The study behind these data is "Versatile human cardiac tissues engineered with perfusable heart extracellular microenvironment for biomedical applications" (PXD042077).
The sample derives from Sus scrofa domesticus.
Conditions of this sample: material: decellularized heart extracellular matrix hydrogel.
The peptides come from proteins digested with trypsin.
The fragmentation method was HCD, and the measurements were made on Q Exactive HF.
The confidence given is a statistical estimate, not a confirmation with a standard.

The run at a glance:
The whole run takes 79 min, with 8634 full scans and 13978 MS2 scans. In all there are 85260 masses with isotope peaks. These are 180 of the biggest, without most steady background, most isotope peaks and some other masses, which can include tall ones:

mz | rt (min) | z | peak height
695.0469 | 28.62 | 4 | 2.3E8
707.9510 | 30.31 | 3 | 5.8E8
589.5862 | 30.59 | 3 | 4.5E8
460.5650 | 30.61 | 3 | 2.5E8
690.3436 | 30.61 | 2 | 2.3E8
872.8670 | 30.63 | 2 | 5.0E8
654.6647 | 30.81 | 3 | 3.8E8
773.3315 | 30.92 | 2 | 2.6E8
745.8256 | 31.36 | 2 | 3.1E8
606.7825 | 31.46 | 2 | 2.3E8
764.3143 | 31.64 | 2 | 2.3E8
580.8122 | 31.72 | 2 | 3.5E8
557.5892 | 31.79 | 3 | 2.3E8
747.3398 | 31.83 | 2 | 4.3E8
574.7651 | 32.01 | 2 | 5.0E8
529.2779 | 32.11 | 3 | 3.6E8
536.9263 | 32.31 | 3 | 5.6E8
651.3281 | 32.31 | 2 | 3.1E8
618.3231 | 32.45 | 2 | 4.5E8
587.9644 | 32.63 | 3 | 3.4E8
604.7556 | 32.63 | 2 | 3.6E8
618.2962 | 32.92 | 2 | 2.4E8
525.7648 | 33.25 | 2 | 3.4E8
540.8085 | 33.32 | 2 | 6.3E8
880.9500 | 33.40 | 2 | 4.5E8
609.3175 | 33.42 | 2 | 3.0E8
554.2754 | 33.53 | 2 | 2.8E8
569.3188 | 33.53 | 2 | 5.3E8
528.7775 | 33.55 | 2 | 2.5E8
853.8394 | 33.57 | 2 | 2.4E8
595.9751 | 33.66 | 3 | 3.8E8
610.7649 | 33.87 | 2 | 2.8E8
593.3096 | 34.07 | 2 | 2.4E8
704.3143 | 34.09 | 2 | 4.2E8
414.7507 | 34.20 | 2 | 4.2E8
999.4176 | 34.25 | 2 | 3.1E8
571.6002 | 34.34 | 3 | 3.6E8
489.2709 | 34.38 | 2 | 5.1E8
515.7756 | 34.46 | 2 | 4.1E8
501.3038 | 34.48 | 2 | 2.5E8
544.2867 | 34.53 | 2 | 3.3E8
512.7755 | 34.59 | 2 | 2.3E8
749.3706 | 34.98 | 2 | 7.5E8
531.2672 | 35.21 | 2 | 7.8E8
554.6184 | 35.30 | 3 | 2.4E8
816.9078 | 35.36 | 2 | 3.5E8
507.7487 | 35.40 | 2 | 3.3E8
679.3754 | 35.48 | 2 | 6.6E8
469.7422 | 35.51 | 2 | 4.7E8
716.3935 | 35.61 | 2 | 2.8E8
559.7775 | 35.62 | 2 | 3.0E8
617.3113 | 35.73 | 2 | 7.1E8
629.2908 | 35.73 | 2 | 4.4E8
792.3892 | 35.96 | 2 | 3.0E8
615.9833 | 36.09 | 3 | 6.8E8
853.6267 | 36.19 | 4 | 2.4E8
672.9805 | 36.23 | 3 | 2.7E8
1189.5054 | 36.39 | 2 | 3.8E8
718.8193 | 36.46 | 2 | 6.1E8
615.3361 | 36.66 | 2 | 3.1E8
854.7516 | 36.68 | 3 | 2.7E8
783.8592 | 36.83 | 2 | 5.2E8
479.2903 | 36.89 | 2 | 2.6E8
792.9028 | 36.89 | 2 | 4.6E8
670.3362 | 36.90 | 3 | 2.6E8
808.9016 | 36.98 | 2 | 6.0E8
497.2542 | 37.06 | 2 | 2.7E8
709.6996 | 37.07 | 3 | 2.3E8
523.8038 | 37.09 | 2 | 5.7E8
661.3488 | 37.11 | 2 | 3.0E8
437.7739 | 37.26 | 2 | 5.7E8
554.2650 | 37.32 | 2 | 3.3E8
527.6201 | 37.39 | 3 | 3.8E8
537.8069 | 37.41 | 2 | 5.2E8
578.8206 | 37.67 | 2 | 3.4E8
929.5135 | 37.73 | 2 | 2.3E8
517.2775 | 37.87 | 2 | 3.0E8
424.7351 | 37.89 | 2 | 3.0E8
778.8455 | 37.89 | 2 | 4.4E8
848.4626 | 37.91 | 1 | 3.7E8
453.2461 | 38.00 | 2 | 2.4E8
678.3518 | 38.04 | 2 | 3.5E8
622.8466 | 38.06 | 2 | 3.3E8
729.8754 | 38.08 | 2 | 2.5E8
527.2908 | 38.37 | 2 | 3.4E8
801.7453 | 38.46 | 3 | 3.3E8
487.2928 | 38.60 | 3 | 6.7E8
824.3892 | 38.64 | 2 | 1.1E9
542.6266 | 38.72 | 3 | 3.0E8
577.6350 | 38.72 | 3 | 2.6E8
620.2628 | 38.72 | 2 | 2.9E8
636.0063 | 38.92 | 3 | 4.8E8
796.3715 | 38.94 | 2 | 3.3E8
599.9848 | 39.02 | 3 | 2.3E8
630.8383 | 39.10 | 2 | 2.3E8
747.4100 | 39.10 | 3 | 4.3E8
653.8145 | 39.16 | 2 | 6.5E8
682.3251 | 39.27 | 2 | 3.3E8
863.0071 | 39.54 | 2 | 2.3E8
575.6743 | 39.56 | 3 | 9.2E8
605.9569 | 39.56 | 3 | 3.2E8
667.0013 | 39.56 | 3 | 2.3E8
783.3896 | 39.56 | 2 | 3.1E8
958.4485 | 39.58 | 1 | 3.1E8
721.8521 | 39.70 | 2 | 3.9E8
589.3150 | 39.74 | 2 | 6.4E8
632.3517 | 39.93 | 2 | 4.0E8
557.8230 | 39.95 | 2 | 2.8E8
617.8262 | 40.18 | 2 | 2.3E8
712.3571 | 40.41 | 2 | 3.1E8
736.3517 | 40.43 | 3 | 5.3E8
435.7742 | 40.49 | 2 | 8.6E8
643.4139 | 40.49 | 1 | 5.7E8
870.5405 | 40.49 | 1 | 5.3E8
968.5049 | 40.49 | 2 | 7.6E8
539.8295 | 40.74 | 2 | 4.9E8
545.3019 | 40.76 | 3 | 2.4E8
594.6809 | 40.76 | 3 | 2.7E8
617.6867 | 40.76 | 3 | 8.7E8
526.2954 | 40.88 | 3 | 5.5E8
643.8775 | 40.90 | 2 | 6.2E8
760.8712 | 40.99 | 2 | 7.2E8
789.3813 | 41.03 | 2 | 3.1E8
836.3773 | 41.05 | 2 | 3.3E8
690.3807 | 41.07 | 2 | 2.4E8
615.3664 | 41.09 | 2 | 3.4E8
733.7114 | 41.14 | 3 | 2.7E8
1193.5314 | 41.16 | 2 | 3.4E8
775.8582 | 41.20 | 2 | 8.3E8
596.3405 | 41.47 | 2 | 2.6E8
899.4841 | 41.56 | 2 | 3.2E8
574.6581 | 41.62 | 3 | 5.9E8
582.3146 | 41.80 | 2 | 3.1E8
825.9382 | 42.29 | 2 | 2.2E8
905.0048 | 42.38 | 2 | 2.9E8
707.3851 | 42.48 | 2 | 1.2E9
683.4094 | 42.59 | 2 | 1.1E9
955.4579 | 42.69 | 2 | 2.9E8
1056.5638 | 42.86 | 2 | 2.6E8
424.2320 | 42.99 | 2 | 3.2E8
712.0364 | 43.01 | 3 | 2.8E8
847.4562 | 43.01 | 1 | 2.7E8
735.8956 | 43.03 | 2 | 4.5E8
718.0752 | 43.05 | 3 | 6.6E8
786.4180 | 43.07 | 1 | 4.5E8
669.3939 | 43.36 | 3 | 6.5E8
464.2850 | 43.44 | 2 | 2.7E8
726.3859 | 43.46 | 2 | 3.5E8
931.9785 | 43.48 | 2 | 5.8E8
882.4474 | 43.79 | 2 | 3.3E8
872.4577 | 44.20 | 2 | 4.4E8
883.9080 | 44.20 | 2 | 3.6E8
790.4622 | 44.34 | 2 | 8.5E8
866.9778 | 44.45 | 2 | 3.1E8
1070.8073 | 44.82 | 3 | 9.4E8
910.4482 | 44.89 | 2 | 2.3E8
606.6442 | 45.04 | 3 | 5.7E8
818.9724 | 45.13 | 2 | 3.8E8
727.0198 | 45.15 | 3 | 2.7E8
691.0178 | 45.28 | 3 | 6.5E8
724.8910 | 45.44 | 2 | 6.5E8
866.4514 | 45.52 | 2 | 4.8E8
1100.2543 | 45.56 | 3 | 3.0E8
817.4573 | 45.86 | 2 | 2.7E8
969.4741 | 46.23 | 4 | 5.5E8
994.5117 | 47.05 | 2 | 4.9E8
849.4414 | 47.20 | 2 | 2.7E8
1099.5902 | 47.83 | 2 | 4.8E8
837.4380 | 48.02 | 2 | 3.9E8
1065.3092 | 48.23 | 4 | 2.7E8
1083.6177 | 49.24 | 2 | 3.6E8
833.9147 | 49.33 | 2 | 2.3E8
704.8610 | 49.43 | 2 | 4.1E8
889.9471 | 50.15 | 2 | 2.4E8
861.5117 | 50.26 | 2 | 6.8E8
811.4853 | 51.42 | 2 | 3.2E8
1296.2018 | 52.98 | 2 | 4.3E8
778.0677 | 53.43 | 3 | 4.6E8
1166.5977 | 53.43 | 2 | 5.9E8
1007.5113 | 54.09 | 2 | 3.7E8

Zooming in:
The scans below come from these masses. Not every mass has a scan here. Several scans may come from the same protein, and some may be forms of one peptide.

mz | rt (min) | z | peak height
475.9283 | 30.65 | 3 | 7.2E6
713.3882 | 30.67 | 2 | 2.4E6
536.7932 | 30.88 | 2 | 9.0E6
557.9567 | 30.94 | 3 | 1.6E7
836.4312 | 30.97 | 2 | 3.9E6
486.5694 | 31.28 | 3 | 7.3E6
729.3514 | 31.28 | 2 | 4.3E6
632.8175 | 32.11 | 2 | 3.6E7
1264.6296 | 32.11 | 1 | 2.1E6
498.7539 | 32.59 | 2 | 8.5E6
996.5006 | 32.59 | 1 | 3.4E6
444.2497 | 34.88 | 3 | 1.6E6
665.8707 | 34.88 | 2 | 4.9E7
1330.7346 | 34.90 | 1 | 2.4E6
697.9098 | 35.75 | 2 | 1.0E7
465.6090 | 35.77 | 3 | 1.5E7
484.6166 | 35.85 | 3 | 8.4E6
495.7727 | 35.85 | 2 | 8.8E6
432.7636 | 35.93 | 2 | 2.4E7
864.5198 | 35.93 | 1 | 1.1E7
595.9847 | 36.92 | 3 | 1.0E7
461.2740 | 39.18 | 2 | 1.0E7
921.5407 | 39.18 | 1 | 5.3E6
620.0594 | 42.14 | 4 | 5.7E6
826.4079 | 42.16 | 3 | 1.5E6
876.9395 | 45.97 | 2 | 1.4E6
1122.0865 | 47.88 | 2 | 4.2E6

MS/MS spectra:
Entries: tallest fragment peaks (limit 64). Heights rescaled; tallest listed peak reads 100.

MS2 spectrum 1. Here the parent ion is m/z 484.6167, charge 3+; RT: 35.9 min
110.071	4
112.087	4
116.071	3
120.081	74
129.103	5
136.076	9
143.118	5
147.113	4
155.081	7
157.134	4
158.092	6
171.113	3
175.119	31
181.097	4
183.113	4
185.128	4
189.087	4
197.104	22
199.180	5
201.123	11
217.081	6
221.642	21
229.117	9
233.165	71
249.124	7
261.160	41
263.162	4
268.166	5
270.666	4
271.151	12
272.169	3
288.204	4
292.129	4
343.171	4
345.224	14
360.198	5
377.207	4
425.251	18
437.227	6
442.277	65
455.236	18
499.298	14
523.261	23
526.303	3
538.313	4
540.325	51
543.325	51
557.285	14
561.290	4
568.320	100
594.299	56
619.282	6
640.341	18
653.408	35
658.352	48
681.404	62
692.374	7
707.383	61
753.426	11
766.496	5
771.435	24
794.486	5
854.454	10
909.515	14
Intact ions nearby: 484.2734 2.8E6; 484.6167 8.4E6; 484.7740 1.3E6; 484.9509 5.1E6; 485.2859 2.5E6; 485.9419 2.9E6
What each peak is:
* 112.09 = imm R-NH3
* 143.12 = int. GL-CO
* 155.08 = int. PG
* 158.09 = y1-NH3
* 171.11 = int. GL
* 175.12 = y1
* 183.11 = int. SL-H2O
* 189.09 = int. DT-CO
* 201.12 = int. SL
* 217.08 = int. DT
* 221.64 = y4++
* 229.12 = int. LD
* 263.16 = y5-H2O++
* 268.17 = int. PGL
* 271.15 = b2
* 272.17 = y5++
* 288.20 = y2
* 345.22 = y3
* 425.25 = y4-NH3
* 437.23 = b4-H2O
* 442.28 = y4
* 455.24 = b4
* 526.30 = y5-NH3
* 540.33 = a5
* 543.33 = y5
* 568.32 = b5
* 640.34 = y6-H2O
* 653.41 = a6
* 658.35 = y6
* 681.40 = b6
* 753.43 = y7-H2O
* 766.50 = a7
* 771.44 = y7
* 794.49 = b7
* 909.52 = b8
Candidates:
1) [+57.0215]-GRPSLILDTPGLR, 60%
Protein: Nebulette isoform 1 (A0A480EV78), if the peptide is right

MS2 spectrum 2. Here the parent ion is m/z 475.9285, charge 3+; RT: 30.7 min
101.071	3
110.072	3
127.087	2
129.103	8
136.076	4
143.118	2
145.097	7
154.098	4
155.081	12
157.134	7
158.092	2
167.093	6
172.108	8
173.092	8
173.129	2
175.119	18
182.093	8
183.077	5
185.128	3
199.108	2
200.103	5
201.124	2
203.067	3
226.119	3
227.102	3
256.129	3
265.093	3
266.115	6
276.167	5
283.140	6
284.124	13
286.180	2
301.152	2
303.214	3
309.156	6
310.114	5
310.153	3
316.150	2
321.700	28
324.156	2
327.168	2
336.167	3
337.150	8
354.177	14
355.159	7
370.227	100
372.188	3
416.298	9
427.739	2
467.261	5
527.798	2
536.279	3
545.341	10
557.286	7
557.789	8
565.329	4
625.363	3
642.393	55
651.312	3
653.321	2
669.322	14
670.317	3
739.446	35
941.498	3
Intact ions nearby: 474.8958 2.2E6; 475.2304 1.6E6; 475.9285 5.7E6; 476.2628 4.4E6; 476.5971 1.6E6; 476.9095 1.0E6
What each peak is:
* 101.07 = a1
* 145.10 = int. AT-CO
* 155.08 = int. AT-H2O
* 157.13 = int. AI-CO
* 158.09 = y1-NH3
* 172.11 = a2
* 173.09 = int. AT
* 173.13 = int. IS-CO
* 175.12 = y1
* 182.09 = b2-H2O
* 183.08 = b2-NH3
* 185.13 = int. AI
* 199.11 = int. PE-CO
* 200.10 = b2
* 201.12 = int. IS
* 203.07 = int. SD
* 227.10 = int. PE
* 283.14 = b3-H2O
* 284.12 = b3-NH3
* 301.15 = b3
* 303.21 = y2
* 316.15 = int. ISD
* 321.70 = y5++
* 324.16 = int. PPE
* 354.18 = b4-H2O
* 355.16 = b4-NH3
* 370.23 = y6++
* 372.19 = b4
* 416.30 = y3
* 427.74 = y7++
* 467.26 = b5-H2O
* 527.80 = y9++
* 545.34 = y4
* 625.36 = y5-NH3
* 642.39 = y5
* 669.32 = b7-H2O
* 739.45 = y6
* 941.50 = y8
Candidates:
1) QATAISDPPELKR, 99%
Protein: Nebulette isoform 1 (A0A480EV78)

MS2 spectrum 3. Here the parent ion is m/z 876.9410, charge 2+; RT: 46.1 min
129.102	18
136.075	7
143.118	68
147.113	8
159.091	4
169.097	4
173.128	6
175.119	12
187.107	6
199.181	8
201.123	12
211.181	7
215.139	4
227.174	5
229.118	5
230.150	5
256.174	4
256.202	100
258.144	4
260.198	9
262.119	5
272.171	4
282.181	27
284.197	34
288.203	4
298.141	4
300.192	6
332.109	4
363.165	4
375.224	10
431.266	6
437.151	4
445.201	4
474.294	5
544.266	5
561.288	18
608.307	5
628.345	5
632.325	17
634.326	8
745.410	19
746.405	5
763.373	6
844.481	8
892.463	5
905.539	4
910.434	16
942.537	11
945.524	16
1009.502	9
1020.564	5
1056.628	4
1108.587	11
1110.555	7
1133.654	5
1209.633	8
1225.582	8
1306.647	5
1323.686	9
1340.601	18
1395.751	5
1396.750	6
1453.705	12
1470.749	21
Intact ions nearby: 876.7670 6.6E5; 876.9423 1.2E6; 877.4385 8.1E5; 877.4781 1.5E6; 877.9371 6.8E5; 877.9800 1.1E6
What each peak is:
* 129.10 = y1-H2O
* 147.11 = y1
* 169.10 = b2-H2O
* 187.11 = b2
* 258.14 = y2-H2O
* 282.18 = b3-H2O
* 300.19 = b3
* 332.11 = int. DDT
* 375.22 = y3
* 437.15 = int. FEC[+57.0215]
* 474.29 = y4
* 634.33 = y5
* 763.37 = y6
* 910.43 = y7
* 1009.50 = y8
* 1110.56 = y9
* 1225.58 = y10
* 1340.60 = y11
* 1453.71 = y12
Candidates:
1) VSLLDDTVFEC[+57.0215]VVEK, 99%
Protein: Protein 4.1 (A0A8D0T4P3)

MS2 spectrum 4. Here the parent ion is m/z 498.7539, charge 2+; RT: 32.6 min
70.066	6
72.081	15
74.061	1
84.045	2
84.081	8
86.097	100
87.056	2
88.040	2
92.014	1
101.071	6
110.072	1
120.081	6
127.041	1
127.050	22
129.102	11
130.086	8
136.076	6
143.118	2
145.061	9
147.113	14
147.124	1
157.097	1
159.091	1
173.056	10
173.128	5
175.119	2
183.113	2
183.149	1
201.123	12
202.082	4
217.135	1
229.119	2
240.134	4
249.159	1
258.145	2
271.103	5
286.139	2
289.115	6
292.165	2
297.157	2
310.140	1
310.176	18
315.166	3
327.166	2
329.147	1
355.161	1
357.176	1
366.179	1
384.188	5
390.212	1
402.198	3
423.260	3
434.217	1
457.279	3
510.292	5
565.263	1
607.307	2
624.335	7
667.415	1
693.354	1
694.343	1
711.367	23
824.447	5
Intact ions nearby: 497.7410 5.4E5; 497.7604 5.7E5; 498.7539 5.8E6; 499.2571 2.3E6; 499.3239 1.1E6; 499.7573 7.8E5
What each peak is:
* 84.08 = imm K-NH3
* 86.10 = imm L/I
* 87.06 = imm N
* 88.04 = imm D
* 129.10 = y1-H2O
* 130.09 = y1-NH3
* 136.08 = imm Y
* 145.06 = a2
* 147.11 = y1
* 173.06 = b2
* 173.13 = int. LS-CO
* 183.11 = int. LS-H2O
* 201.12 = int. LS
* 202.08 = int. SN
* 229.12 = int. DL
* 258.15 = a3
* 271.10 = int. SNS-H2O
* 286.14 = b3
* 289.12 = int. SNS
* 292.17 = y2-H2O
* 297.16 = int. LSN-H2O
* 310.18 = y2
* 315.17 = int. LSN
* 355.16 = b4-H2O
* 402.20 = int. LSNS
* 423.26 = y3
* 510.29 = y4
* 607.31 = y5-NH3
* 624.34 = y5
* 693.35 = y6-H2O
* 694.34 = y6-NH3
* 711.37 = y6
* 824.45 = y7
Candidates:
1) GDLSNSLYK, 99%
Protein: Nebulette isoform 1 (A0A480EV78)

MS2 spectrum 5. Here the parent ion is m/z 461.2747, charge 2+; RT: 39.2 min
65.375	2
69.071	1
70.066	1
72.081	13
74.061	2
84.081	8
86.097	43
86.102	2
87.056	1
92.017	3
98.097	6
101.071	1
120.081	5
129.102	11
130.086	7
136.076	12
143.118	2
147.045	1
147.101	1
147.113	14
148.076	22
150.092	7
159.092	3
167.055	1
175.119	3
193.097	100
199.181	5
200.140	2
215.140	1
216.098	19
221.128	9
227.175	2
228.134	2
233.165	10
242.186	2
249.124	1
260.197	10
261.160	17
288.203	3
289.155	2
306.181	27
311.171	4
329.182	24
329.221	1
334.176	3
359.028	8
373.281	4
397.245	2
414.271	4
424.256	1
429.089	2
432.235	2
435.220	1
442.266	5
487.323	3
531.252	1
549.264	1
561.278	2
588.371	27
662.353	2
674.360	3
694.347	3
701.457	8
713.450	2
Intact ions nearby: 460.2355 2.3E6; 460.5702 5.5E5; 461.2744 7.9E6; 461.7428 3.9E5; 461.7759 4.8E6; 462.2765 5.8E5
What each peak is:
* 74.06 = imm T
* 84.08 = imm K-NH3
* 86.10 = imm L/I
* 87.06 = imm N
* 129.10 = y1-H2O
* 130.09 = y1-NH3
* 136.08 = imm Y
* 147.11 = y1
* 193.10 = a1
* 199.18 = int. LL-CO
* 200.14 = int. NL-CO
* 215.14 = int. IT
* 216.10 = int. TN
* 227.18 = int. LL
* 228.13 = int. NL
* 242.19 = y2-H2O
* 260.20 = y2
* 306.18 = a2
* 311.17 = int. ITN-H2O
* 329.18 = int. ITN
* 334.18 = b2
* 373.28 = y3
* 435.22 = b3
* 442.27 = int. ITNL
* 487.32 = y4
* 531.25 = b4-H2O
* 549.26 = b4
* 588.37 = y5
* 662.35 = b5
* 701.46 = y6
Candidates:
1) [+57.0215]-YITNLLK, 85%
Protein: Nebulette isoform 1 (A0A480EV78)

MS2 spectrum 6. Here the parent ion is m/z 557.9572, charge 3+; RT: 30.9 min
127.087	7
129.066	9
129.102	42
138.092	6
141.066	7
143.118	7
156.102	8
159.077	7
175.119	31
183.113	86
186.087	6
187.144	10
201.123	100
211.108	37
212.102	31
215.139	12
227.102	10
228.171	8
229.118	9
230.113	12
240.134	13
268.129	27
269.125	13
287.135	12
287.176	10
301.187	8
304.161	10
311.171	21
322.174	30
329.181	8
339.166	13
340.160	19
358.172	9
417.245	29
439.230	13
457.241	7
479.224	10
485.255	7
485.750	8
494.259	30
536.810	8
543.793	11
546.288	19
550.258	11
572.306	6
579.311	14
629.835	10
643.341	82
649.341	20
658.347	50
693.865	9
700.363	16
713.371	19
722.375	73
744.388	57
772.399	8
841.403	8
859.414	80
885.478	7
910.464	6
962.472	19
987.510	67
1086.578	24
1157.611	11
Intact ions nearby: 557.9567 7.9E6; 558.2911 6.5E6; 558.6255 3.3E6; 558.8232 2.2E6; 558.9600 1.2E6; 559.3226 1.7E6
What each peak is:
* 129.07 = int. GA
* 141.07 = int. GT-H2O
* 159.08 = int. GT
* 175.12 = y1
* 186.09 = int. GAG
* 201.12 = a2
* 211.11 = b2-H2O
* 212.10 = int. AGT-H2O
* 227.10 = int. PE
* 228.17 = int. VK
* 229.12 = b2
* 230.11 = int. AGT
* 268.13 = b3-H2O
* 287.14 = y2-NH3
* 304.16 = y2
* 322.17 = y5++
* 329.18 = int. GTAV
* 339.17 = b4-H2O
* 417.25 = y3
* 485.26 = y8-H2O++
* 485.75 = y8-NH3++
* 494.26 = y8++
* 543.79 = y9++
* 546.29 = y4
* 579.31 = y10++
* 629.84 = y11++
* 643.34 = y5
* 649.34 = y12-H2O++
* 658.35 = y12++
* 693.87 = y13++
* 713.37 = y14-H2O++
* 722.38 = y14++
* 744.39 = y6
* 841.40 = y7-H2O
* 859.41 = y7
* 910.46 = b10-H2O
* 987.51 = y8
* 1086.58 = y9
* 1157.61 = y10
Candidates:
1) EVGAGTAVKDTPEIER, 99%
Protein: Nebulette isoform 1 (A0A480EV78)

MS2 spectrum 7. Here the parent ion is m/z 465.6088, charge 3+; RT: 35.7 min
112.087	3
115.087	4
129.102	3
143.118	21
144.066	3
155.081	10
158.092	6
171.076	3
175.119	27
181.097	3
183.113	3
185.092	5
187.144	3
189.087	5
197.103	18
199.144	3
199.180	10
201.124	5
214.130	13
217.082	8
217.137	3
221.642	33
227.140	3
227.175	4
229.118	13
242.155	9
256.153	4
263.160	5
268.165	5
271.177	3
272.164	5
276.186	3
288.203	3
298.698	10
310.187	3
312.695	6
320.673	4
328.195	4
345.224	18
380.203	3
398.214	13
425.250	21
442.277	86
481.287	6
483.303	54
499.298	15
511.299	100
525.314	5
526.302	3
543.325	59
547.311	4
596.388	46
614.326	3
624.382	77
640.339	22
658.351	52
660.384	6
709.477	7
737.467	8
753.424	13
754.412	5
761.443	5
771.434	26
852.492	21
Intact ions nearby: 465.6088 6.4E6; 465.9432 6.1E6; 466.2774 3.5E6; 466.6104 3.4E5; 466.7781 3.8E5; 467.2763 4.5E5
What each peak is:
* 112.09 = imm R-NH3
* 155.08 = int. PG
* 158.09 = y1-NH3
* 175.12 = y1
* 183.11 = int. SL-H2O
* 185.09 = int. PS
* 189.09 = int. DT-CO
* 197.10 = b2-NH3
* 199.18 = int. LI-CO
* 201.12 = int. SL
* 214.13 = b2
* 217.08 = int. DT
* 221.64 = y4++
* 227.18 = int. LI
* 229.12 = int. LD
* 256.15 = b5++
* 263.16 = y5-H2O++
* 268.17 = int. PGL
* 271.18 = y2-NH3
* 272.16 = y5++
* 288.20 = y2
* 312.70 = b6++
* 320.67 = y6-H2O++
* 328.20 = y3-NH3
* 345.22 = y3
* 380.20 = b4-H2O
* 398.21 = b4
* 425.25 = y4-NH3
* 442.28 = y4
* 483.30 = a5
* 511.30 = b5
* 525.31 = y5-H2O
* 526.30 = y5-NH3
* 543.33 = y5
* 596.39 = a6
* 624.38 = b6
* 640.34 = y6-H2O
* 658.35 = y6
* 737.47 = b7
* 753.42 = y7-H2O
* 754.41 = y7-NH3
* 771.43 = y7
* 852.49 = b8
Candidates:
1) GRPSLILDTPGLR, 99%
Protein: Nebulette isoform 1 (A0A480EV78)

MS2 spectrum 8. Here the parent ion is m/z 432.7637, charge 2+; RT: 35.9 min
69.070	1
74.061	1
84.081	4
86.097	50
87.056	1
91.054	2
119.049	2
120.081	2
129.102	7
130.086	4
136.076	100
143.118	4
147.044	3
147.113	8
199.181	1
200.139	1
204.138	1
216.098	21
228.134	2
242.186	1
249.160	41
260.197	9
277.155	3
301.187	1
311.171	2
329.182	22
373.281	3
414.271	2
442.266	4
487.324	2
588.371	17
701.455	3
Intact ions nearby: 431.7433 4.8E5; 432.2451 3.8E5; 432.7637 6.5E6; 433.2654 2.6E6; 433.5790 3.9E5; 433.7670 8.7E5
Against scan 5, this peptide measures about 57.02 Da lighter. Shared peaks include that scan's y1, y2, y3, y4, y5 and y6. Moved by the same mass: scan 5's b2 to 277.16.
What each peak is:
* 74.06 = imm T
* 84.08 = imm K-NH3
* 86.10 = imm L/I
* 87.06 = imm N
* 129.10 = y1-H2O
* 130.09 = y1-NH3
* 136.08 = imm Y
* 147.11 = y1
* 200.14 = int. NL-CO
* 216.10 = int. TN
* 228.13 = int. NL
* 242.19 = y2-H2O
* 249.16 = a2
* 260.20 = y2
* 277.16 = b2
* 311.17 = int. ITN-H2O
* 329.18 = int. ITN
* 373.28 = y3
* 442.27 = int. ITNL
* 487.32 = y4
* 588.37 = y5
* 701.46 = y6
Candidates:
1) YITNLLK, 98%
Protein: Nebulette isoform 1 (A0A480EV78)

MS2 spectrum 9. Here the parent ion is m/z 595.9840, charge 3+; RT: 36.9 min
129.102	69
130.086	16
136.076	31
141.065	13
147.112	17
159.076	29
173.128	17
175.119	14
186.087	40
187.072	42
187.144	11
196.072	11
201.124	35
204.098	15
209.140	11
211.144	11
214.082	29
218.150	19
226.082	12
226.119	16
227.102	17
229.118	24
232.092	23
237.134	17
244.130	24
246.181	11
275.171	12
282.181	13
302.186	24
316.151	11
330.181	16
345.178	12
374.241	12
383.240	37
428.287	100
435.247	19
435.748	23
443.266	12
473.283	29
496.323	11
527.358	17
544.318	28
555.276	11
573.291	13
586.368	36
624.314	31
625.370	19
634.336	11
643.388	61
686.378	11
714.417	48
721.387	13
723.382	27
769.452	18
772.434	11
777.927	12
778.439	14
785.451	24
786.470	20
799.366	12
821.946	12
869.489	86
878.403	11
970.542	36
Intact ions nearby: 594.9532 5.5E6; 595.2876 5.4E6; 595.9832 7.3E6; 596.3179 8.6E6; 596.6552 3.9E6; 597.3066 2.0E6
What each peak is:
* 129.10 = y1-H2O
* 130.09 = y1-NH3
* 147.11 = y1
* 204.10 = a2
* 214.08 = b2-H2O
* 232.09 = b2
* 246.18 = y2
* 316.15 = int. SLD
* 345.18 = b3
* 383.24 = y3
* 435.25 = y7++
* 496.32 = y4
* 555.28 = b5-H2O
* 573.29 = b5
* 624.31 = int. PEFLH
* 643.39 = y5
* 721.39 = y12++
* 723.38 = int. PEFLHV
* 772.43 = y6
* 777.93 = y13++
* 869.49 = y7
* 970.54 = y8
Candidates:
1) [+57.0215]-SSLDLDKTPEFLHVK, 70%
Protein: Nebulette isoform 1 (A0A480EV78), if the peptide is right

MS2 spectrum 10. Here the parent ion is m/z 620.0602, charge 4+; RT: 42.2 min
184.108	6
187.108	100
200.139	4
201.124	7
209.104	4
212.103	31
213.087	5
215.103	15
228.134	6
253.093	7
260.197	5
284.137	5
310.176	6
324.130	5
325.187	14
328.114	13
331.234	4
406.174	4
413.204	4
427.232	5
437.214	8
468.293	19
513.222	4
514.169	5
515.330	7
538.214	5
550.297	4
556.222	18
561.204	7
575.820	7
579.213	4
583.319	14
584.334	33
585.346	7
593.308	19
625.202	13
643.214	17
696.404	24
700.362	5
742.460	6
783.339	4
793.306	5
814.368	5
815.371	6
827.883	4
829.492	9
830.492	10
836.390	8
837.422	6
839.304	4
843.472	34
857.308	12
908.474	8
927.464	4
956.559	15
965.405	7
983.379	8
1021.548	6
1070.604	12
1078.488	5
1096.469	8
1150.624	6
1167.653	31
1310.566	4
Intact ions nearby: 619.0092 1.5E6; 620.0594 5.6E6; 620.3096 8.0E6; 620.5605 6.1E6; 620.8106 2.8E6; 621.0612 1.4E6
What each peak is:
* 184.11 = int. PN-CO
* 187.11 = a2
* 200.14 = int. NL-CO
* 209.10 = int. HA
* 212.10 = int. PN
* 213.09 = int. DP
* 215.10 = b2
* 228.13 = int. NL
* 253.09 = int. HD
* 260.20 = y2
* 324.13 = int. DHA
* 325.19 = int. LPN
* 331.23 = y3
* 437.21 = int. LDHA
* 468.29 = y4
* 514.17 = int. NM[+15.9949]HD
* 575.82 = y10-NH3++
* 583.32 = y5
* 584.33 = y10++
* 696.40 = y6
* 700.36 = int. PNLFLD
* 793.31 = b7-CH4SO
* 839.30 = b7-H2O
* 843.47 = y7
* 857.31 = b7
* 956.56 = y8
* 1070.60 = y9
* 1150.62 = y10-NH3
* 1167.65 = y10
* 1310.57 = b12
Candidates:
1) DVENM[+15.9949]HDPVSGLPNLFLDHALK, 98%
Protein: Nebulette isoform 1 (A0A480EV78)

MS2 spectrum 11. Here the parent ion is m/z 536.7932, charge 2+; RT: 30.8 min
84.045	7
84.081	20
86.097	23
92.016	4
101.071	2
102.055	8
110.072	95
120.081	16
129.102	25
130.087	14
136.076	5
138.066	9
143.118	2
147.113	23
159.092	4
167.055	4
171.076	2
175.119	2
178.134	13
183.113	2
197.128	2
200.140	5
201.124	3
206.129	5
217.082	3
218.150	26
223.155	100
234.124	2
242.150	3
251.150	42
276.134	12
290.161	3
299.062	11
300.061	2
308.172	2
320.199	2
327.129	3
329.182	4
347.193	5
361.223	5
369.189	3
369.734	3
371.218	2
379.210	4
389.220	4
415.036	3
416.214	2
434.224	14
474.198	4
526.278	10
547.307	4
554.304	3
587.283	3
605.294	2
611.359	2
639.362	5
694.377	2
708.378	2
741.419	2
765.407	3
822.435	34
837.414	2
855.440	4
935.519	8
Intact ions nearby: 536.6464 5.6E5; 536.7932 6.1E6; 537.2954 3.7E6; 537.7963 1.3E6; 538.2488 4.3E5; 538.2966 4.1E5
What each peak is:
* 84.05 = imm E-H2O
* 84.08 = imm K-NH3
* 86.10 = imm L/I
* 102.06 = imm E
* 110.07 = imm H
* 120.08 = imm F
* 129.10 = y1-H2O
* 130.09 = y1-NH3
* 147.11 = y1
* 200.14 = y2-H2O
* 201.12 = y2-NH3
* 217.08 = int. SE
* 218.15 = y2
* 223.16 = a2
* 242.15 = int. IGA
* 251.15 = b2
* 276.13 = int. GAF
* 290.16 = b3-H2O
* 308.17 = b3
* 329.18 = y3-H2O
* 347.19 = y3
* 379.21 = b4
* 389.22 = int. IGAF
* 416.21 = y4-H2O
* 434.22 = y4
* 526.28 = b5
* 547.31 = y5
* 639.36 = b6
* 694.38 = y6
* 708.38 = b7-H2O
* 765.41 = y7
* 822.44 = y8
* 855.44 = b8
* 935.52 = y9
Candidates:
1) HIGAFISEAK, 99%
Protein: Nebulette isoform 1 (A0A480EV78)

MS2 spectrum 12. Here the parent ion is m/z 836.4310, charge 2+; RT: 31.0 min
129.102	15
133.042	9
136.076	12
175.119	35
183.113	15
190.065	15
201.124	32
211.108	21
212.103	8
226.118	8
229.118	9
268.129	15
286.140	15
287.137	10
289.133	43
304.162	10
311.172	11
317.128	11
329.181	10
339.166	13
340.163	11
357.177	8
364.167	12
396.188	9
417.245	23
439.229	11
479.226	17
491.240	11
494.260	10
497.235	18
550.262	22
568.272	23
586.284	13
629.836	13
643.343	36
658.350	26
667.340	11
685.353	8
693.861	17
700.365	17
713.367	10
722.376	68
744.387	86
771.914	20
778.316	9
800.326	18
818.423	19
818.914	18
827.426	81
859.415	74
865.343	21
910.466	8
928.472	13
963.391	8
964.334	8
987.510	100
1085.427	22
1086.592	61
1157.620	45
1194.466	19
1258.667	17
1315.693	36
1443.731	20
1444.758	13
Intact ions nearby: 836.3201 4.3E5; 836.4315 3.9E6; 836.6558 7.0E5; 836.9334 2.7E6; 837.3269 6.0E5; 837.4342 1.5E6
Same neutral mass as scan 6, in a different charge state and at about the same time. Shared peaks include that scan's y7, y8, y8++, y10, y11++, y12++, y13++ and y14++.
What each peak is:
* 175.12 = y1
* 201.12 = a2
* 211.11 = b2-H2O
* 229.12 = b2
* 268.13 = b3-H2O
* 286.14 = b3
* 287.14 = y2-NH3
* 304.16 = y2
* 329.18 = a4
* 339.17 = b4-H2O
* 357.18 = b4
* 396.19 = b5-H2O
* 417.25 = y3
* 494.26 = y8++
* 497.24 = b6-H2O
* 568.27 = b7-H2O
* 586.28 = b7
* 629.84 = y11++
* 643.34 = y5
* 658.35 = y12++
* 667.34 = b8-H2O
* 685.35 = b8
* 693.86 = y13++
* 713.37 = y14-H2O++
* 722.38 = y14++
* 744.39 = y6
* 771.91 = y15++
* 827.43 = parent-H2O++
* 859.42 = y7
* 910.47 = b10-H2O
* 928.47 = b10
* 987.51 = y8
* 1157.62 = y10
* 1258.67 = y11
* 1315.69 = y12
* 1443.73 = y14
Candidates:
1) EVGAGTAVKDTPEIER, 99%
Protein: Nebulette isoform 1 (A0A480EV78)
Further peaks fit a co-eluting peptide: GRC[+57.0215]EDGEC[+57.0215]IC[+57.0215]NAGYSGDDC[+57.0215]GVR, charge 3, m/z 836.32; its peaks: y4 491.24, y7 778.32, y8 865.34, y10 1085.43

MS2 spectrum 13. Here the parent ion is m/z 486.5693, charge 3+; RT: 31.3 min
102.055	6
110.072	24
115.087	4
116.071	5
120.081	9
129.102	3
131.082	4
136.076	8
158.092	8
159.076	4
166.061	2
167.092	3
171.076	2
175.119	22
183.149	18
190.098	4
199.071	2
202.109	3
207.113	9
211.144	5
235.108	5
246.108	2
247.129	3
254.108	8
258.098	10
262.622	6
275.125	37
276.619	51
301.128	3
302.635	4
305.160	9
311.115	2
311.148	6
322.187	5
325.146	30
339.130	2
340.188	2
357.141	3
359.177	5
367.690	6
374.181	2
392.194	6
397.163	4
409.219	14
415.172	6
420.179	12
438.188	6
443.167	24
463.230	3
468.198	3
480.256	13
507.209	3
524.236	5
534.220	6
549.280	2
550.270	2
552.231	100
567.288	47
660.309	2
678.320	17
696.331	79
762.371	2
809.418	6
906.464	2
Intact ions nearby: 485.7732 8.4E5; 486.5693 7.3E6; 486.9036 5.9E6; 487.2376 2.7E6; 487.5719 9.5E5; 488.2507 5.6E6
What each peak is:
* 102.06 = imm E
* 110.07 = imm H
* 120.08 = imm F
* 131.08 = int. SA-CO
* 136.08 = imm Y
* 158.09 = y1-NH3
* 159.08 = int. SA
* 175.12 = y1
* 183.15 = int. PL-CO
* 207.11 = int. SF-CO
* 211.14 = int. PL
* 235.11 = int. SF
* 246.11 = int. SAS
* 247.13 = a2
* 275.13 = b2
* 276.62 = b4++
* 301.13 = int. HY
* 305.16 = y2-NH3
* 322.19 = y2
* 325.15 = b5++
* 340.19 = int. PLE
* 392.19 = y3-NH3
* 409.22 = y3
* 415.17 = int. HYN
* 420.18 = b3-H2O
* 438.19 = b3
* 463.23 = y4-NH3
* 480.26 = y4
* 524.24 = a4
* 534.22 = b4-H2O
* 549.28 = y5-H2O
* 552.23 = b4
* 567.29 = y5
* 678.32 = y6-H2O
* 696.33 = y6
* 762.37 = b6
* 809.42 = y7
* 906.46 = y8
Candidates:
1) HHYNPLESASFR, 99%
Protein: Nebulette isoform 1 (A0A480EV78)

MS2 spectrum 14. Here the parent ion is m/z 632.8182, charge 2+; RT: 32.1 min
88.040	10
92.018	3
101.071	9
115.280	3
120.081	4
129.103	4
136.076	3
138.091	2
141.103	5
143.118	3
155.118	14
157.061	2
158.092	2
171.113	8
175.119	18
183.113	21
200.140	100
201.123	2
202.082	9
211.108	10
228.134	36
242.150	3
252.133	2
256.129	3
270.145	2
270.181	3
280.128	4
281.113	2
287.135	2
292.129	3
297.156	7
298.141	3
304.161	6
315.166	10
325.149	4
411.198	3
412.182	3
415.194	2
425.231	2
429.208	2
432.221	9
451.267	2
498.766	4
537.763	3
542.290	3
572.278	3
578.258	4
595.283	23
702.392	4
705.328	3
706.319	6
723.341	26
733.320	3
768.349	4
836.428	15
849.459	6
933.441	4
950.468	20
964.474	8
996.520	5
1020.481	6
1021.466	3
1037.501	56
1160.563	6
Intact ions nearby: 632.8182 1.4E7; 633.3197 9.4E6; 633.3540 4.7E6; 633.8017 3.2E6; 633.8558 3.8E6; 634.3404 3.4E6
What each peak is:
* 101.07 = imm Q
* 136.08 = imm Y
* 158.09 = y1-NH3
* 175.12 = y1
* 183.11 = int. LS-H2O
* 200.14 = a2
* 201.12 = int. LS
* 202.08 = int. SN
* 211.11 = b2-NH3
* 228.13 = b2
* 242.15 = int. LQ
* 287.14 = y2-NH3
* 292.13 = int. QY
* 297.16 = b3-H2O
* 298.14 = b3-NH3
* 304.16 = y2
* 315.17 = b3
* 411.20 = b4-H2O
* 412.18 = b4-NH3
* 415.19 = y3-NH3
* 429.21 = b4
* 432.22 = y3
* 542.29 = b5
* 578.26 = y4-NH3
* 595.28 = y4
* 705.33 = y5-H2O
* 706.32 = y5-NH3
* 723.34 = y5
* 836.43 = y6
* 933.44 = y7-NH3
* 950.47 = y7
* 1020.48 = y8-NH3
* 1037.50 = y8
Candidates:
1) NLSNLQYQER, 99%
Protein: Nebulette isoform 1 (A0A480EV78)
Further peaks fit a co-eluting peptide: VAVFFSNKPTR, charge 2, m/z 633.35; its peaks: b2 171.11, b3 270.18, y6 702.39, y7 849.46, y8 996.52

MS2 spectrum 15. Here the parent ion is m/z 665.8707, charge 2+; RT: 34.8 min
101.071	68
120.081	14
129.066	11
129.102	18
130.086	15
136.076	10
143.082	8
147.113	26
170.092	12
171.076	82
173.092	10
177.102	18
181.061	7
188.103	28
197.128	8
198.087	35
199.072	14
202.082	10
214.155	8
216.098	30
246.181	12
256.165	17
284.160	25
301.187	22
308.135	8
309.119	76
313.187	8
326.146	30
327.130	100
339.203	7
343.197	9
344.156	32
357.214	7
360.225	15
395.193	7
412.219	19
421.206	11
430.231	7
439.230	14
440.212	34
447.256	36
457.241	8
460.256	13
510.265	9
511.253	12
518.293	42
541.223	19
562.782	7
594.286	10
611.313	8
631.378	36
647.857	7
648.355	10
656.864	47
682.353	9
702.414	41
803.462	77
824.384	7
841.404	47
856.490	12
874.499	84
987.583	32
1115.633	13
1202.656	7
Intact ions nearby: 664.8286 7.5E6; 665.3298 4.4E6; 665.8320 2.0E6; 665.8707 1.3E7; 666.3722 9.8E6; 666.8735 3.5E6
What each peak is:
* 101.07 = a1
* 129.10 = y1-H2O
* 130.09 = y1-NH3
* 147.11 = y1
* 173.09 = int. AT
* 188.10 = a2
* 198.09 = b2-H2O
* 199.07 = b2-NH3
* 202.08 = int. SN
* 216.10 = b2
* 246.18 = y2
* 256.17 = int. ALA
* 313.19 = int. QLA
* 326.15 = b3-H2O
* 327.13 = b3-NH3
* 343.20 = y3-NH3
* 344.16 = b3
* 357.21 = int. LATA
* 360.23 = y3
* 430.23 = y4-NH3
* 439.23 = b4-H2O
* 440.21 = b4-NH3
* 447.26 = y4
* 457.24 = b4
* 510.27 = b5-H2O
* 511.25 = b5-NH3
* 518.29 = y5
* 611.31 = b6-H2O
* 631.38 = y6
* 656.86 = parent-H2O++
* 682.35 = b7-H2O
* 702.41 = y7
* 803.46 = y8
* 856.49 = y9-H2O
* 874.50 = y9
* 987.58 = y10
* 1115.63 = y11
Candidates:
1) QSQLATALASNVK, 99%
Protein: Nebulette isoform 1 (A0A480EV78)

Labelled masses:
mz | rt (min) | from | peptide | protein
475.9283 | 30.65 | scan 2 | QATAISDPPELKR | Nebulette isoform 1 (A0A480EV78)
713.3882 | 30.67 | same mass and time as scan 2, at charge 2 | QATAISDPPELKR | Nebulette isoform 1 (A0A480EV78)
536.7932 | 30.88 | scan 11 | HIGAFISEAK | Nebulette isoform 1 (A0A480EV78)
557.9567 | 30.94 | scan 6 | EVGAGTAVKDTPEIER | Nebulette isoform 1 (A0A480EV78)
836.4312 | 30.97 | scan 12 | EVGAGTAVKDTPEIER | Nebulette isoform 1 (A0A480EV78)
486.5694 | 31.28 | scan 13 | HHYNPLESASFR | Nebulette isoform 1 (A0A480EV78)
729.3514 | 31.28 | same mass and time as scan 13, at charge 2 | HHYNPLESASFR | Nebulette isoform 1 (A0A480EV78)
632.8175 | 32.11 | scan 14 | NLSNLQYQER | Nebulette isoform 1 (A0A480EV78)
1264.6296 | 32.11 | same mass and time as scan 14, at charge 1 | NLSNLQYQER | Nebulette isoform 1 (A0A480EV78)
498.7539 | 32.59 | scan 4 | GDLSNSLYK | Nebulette isoform 1 (A0A480EV78)
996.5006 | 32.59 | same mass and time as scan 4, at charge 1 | GDLSNSLYK | Nebulette isoform 1 (A0A480EV78)
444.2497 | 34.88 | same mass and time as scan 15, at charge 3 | QSQLATALASNVK | Nebulette isoform 1 (A0A480EV78)
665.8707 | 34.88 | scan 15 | QSQLATALASNVK | Nebulette isoform 1 (A0A480EV78)
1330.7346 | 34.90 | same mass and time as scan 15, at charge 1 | QSQLATALASNVK | Nebulette isoform 1 (A0A480EV78)
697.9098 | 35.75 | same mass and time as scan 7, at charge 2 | GRPSLILDTPGLR | Nebulette isoform 1 (A0A480EV78)
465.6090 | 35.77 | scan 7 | GRPSLILDTPGLR | Nebulette isoform 1 (A0A480EV78)
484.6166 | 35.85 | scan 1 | [+57.0215]-GRPSLILDTPGLR (uncertain) | Nebulette isoform 1 (A0A480EV78), if the peptide is right
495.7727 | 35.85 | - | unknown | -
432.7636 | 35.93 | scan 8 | YITNLLK | Nebulette isoform 1 (A0A480EV78)
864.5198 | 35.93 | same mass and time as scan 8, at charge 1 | YITNLLK | Nebulette isoform 1 (A0A480EV78)
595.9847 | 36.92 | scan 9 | [+57.0215]-SSLDLDKTPEFLHVK (uncertain) | Nebulette isoform 1 (A0A480EV78), if the peptide is right
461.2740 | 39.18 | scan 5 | [+57.0215]-YITNLLK | Nebulette isoform 1 (A0A480EV78)
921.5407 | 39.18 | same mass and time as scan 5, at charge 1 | [+57.0215]-YITNLLK | Nebulette isoform 1 (A0A480EV78)
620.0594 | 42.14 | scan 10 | DVENM[+15.9949]HDPVSGLPNLFLDHALK | Nebulette isoform 1 (A0A480EV78)
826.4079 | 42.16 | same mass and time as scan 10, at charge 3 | DVENM[+15.9949]HDPVSGLPNLFLDHALK | Nebulette isoform 1 (A0A480EV78)
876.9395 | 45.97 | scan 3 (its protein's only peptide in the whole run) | VSLLDDTVFEC[+57.0215]VVEK | Protein 4.1 (A0A8D0T4P3) (rests on one peptide)
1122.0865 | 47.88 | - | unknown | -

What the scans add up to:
- Scans 2, 4, 5, 6, 7, 8, 10, 11, 12, 13, 14 and 15: 10 peptides of Nebulette isoform 1 (A0A480EV78). These scans cover residues 79-88, 95-103, 244-268, 272-293, 401-407, 597-612, 650-659, 693-705 and 758-770 of its 1013 residues. Scans 1 and 9 may belong here too.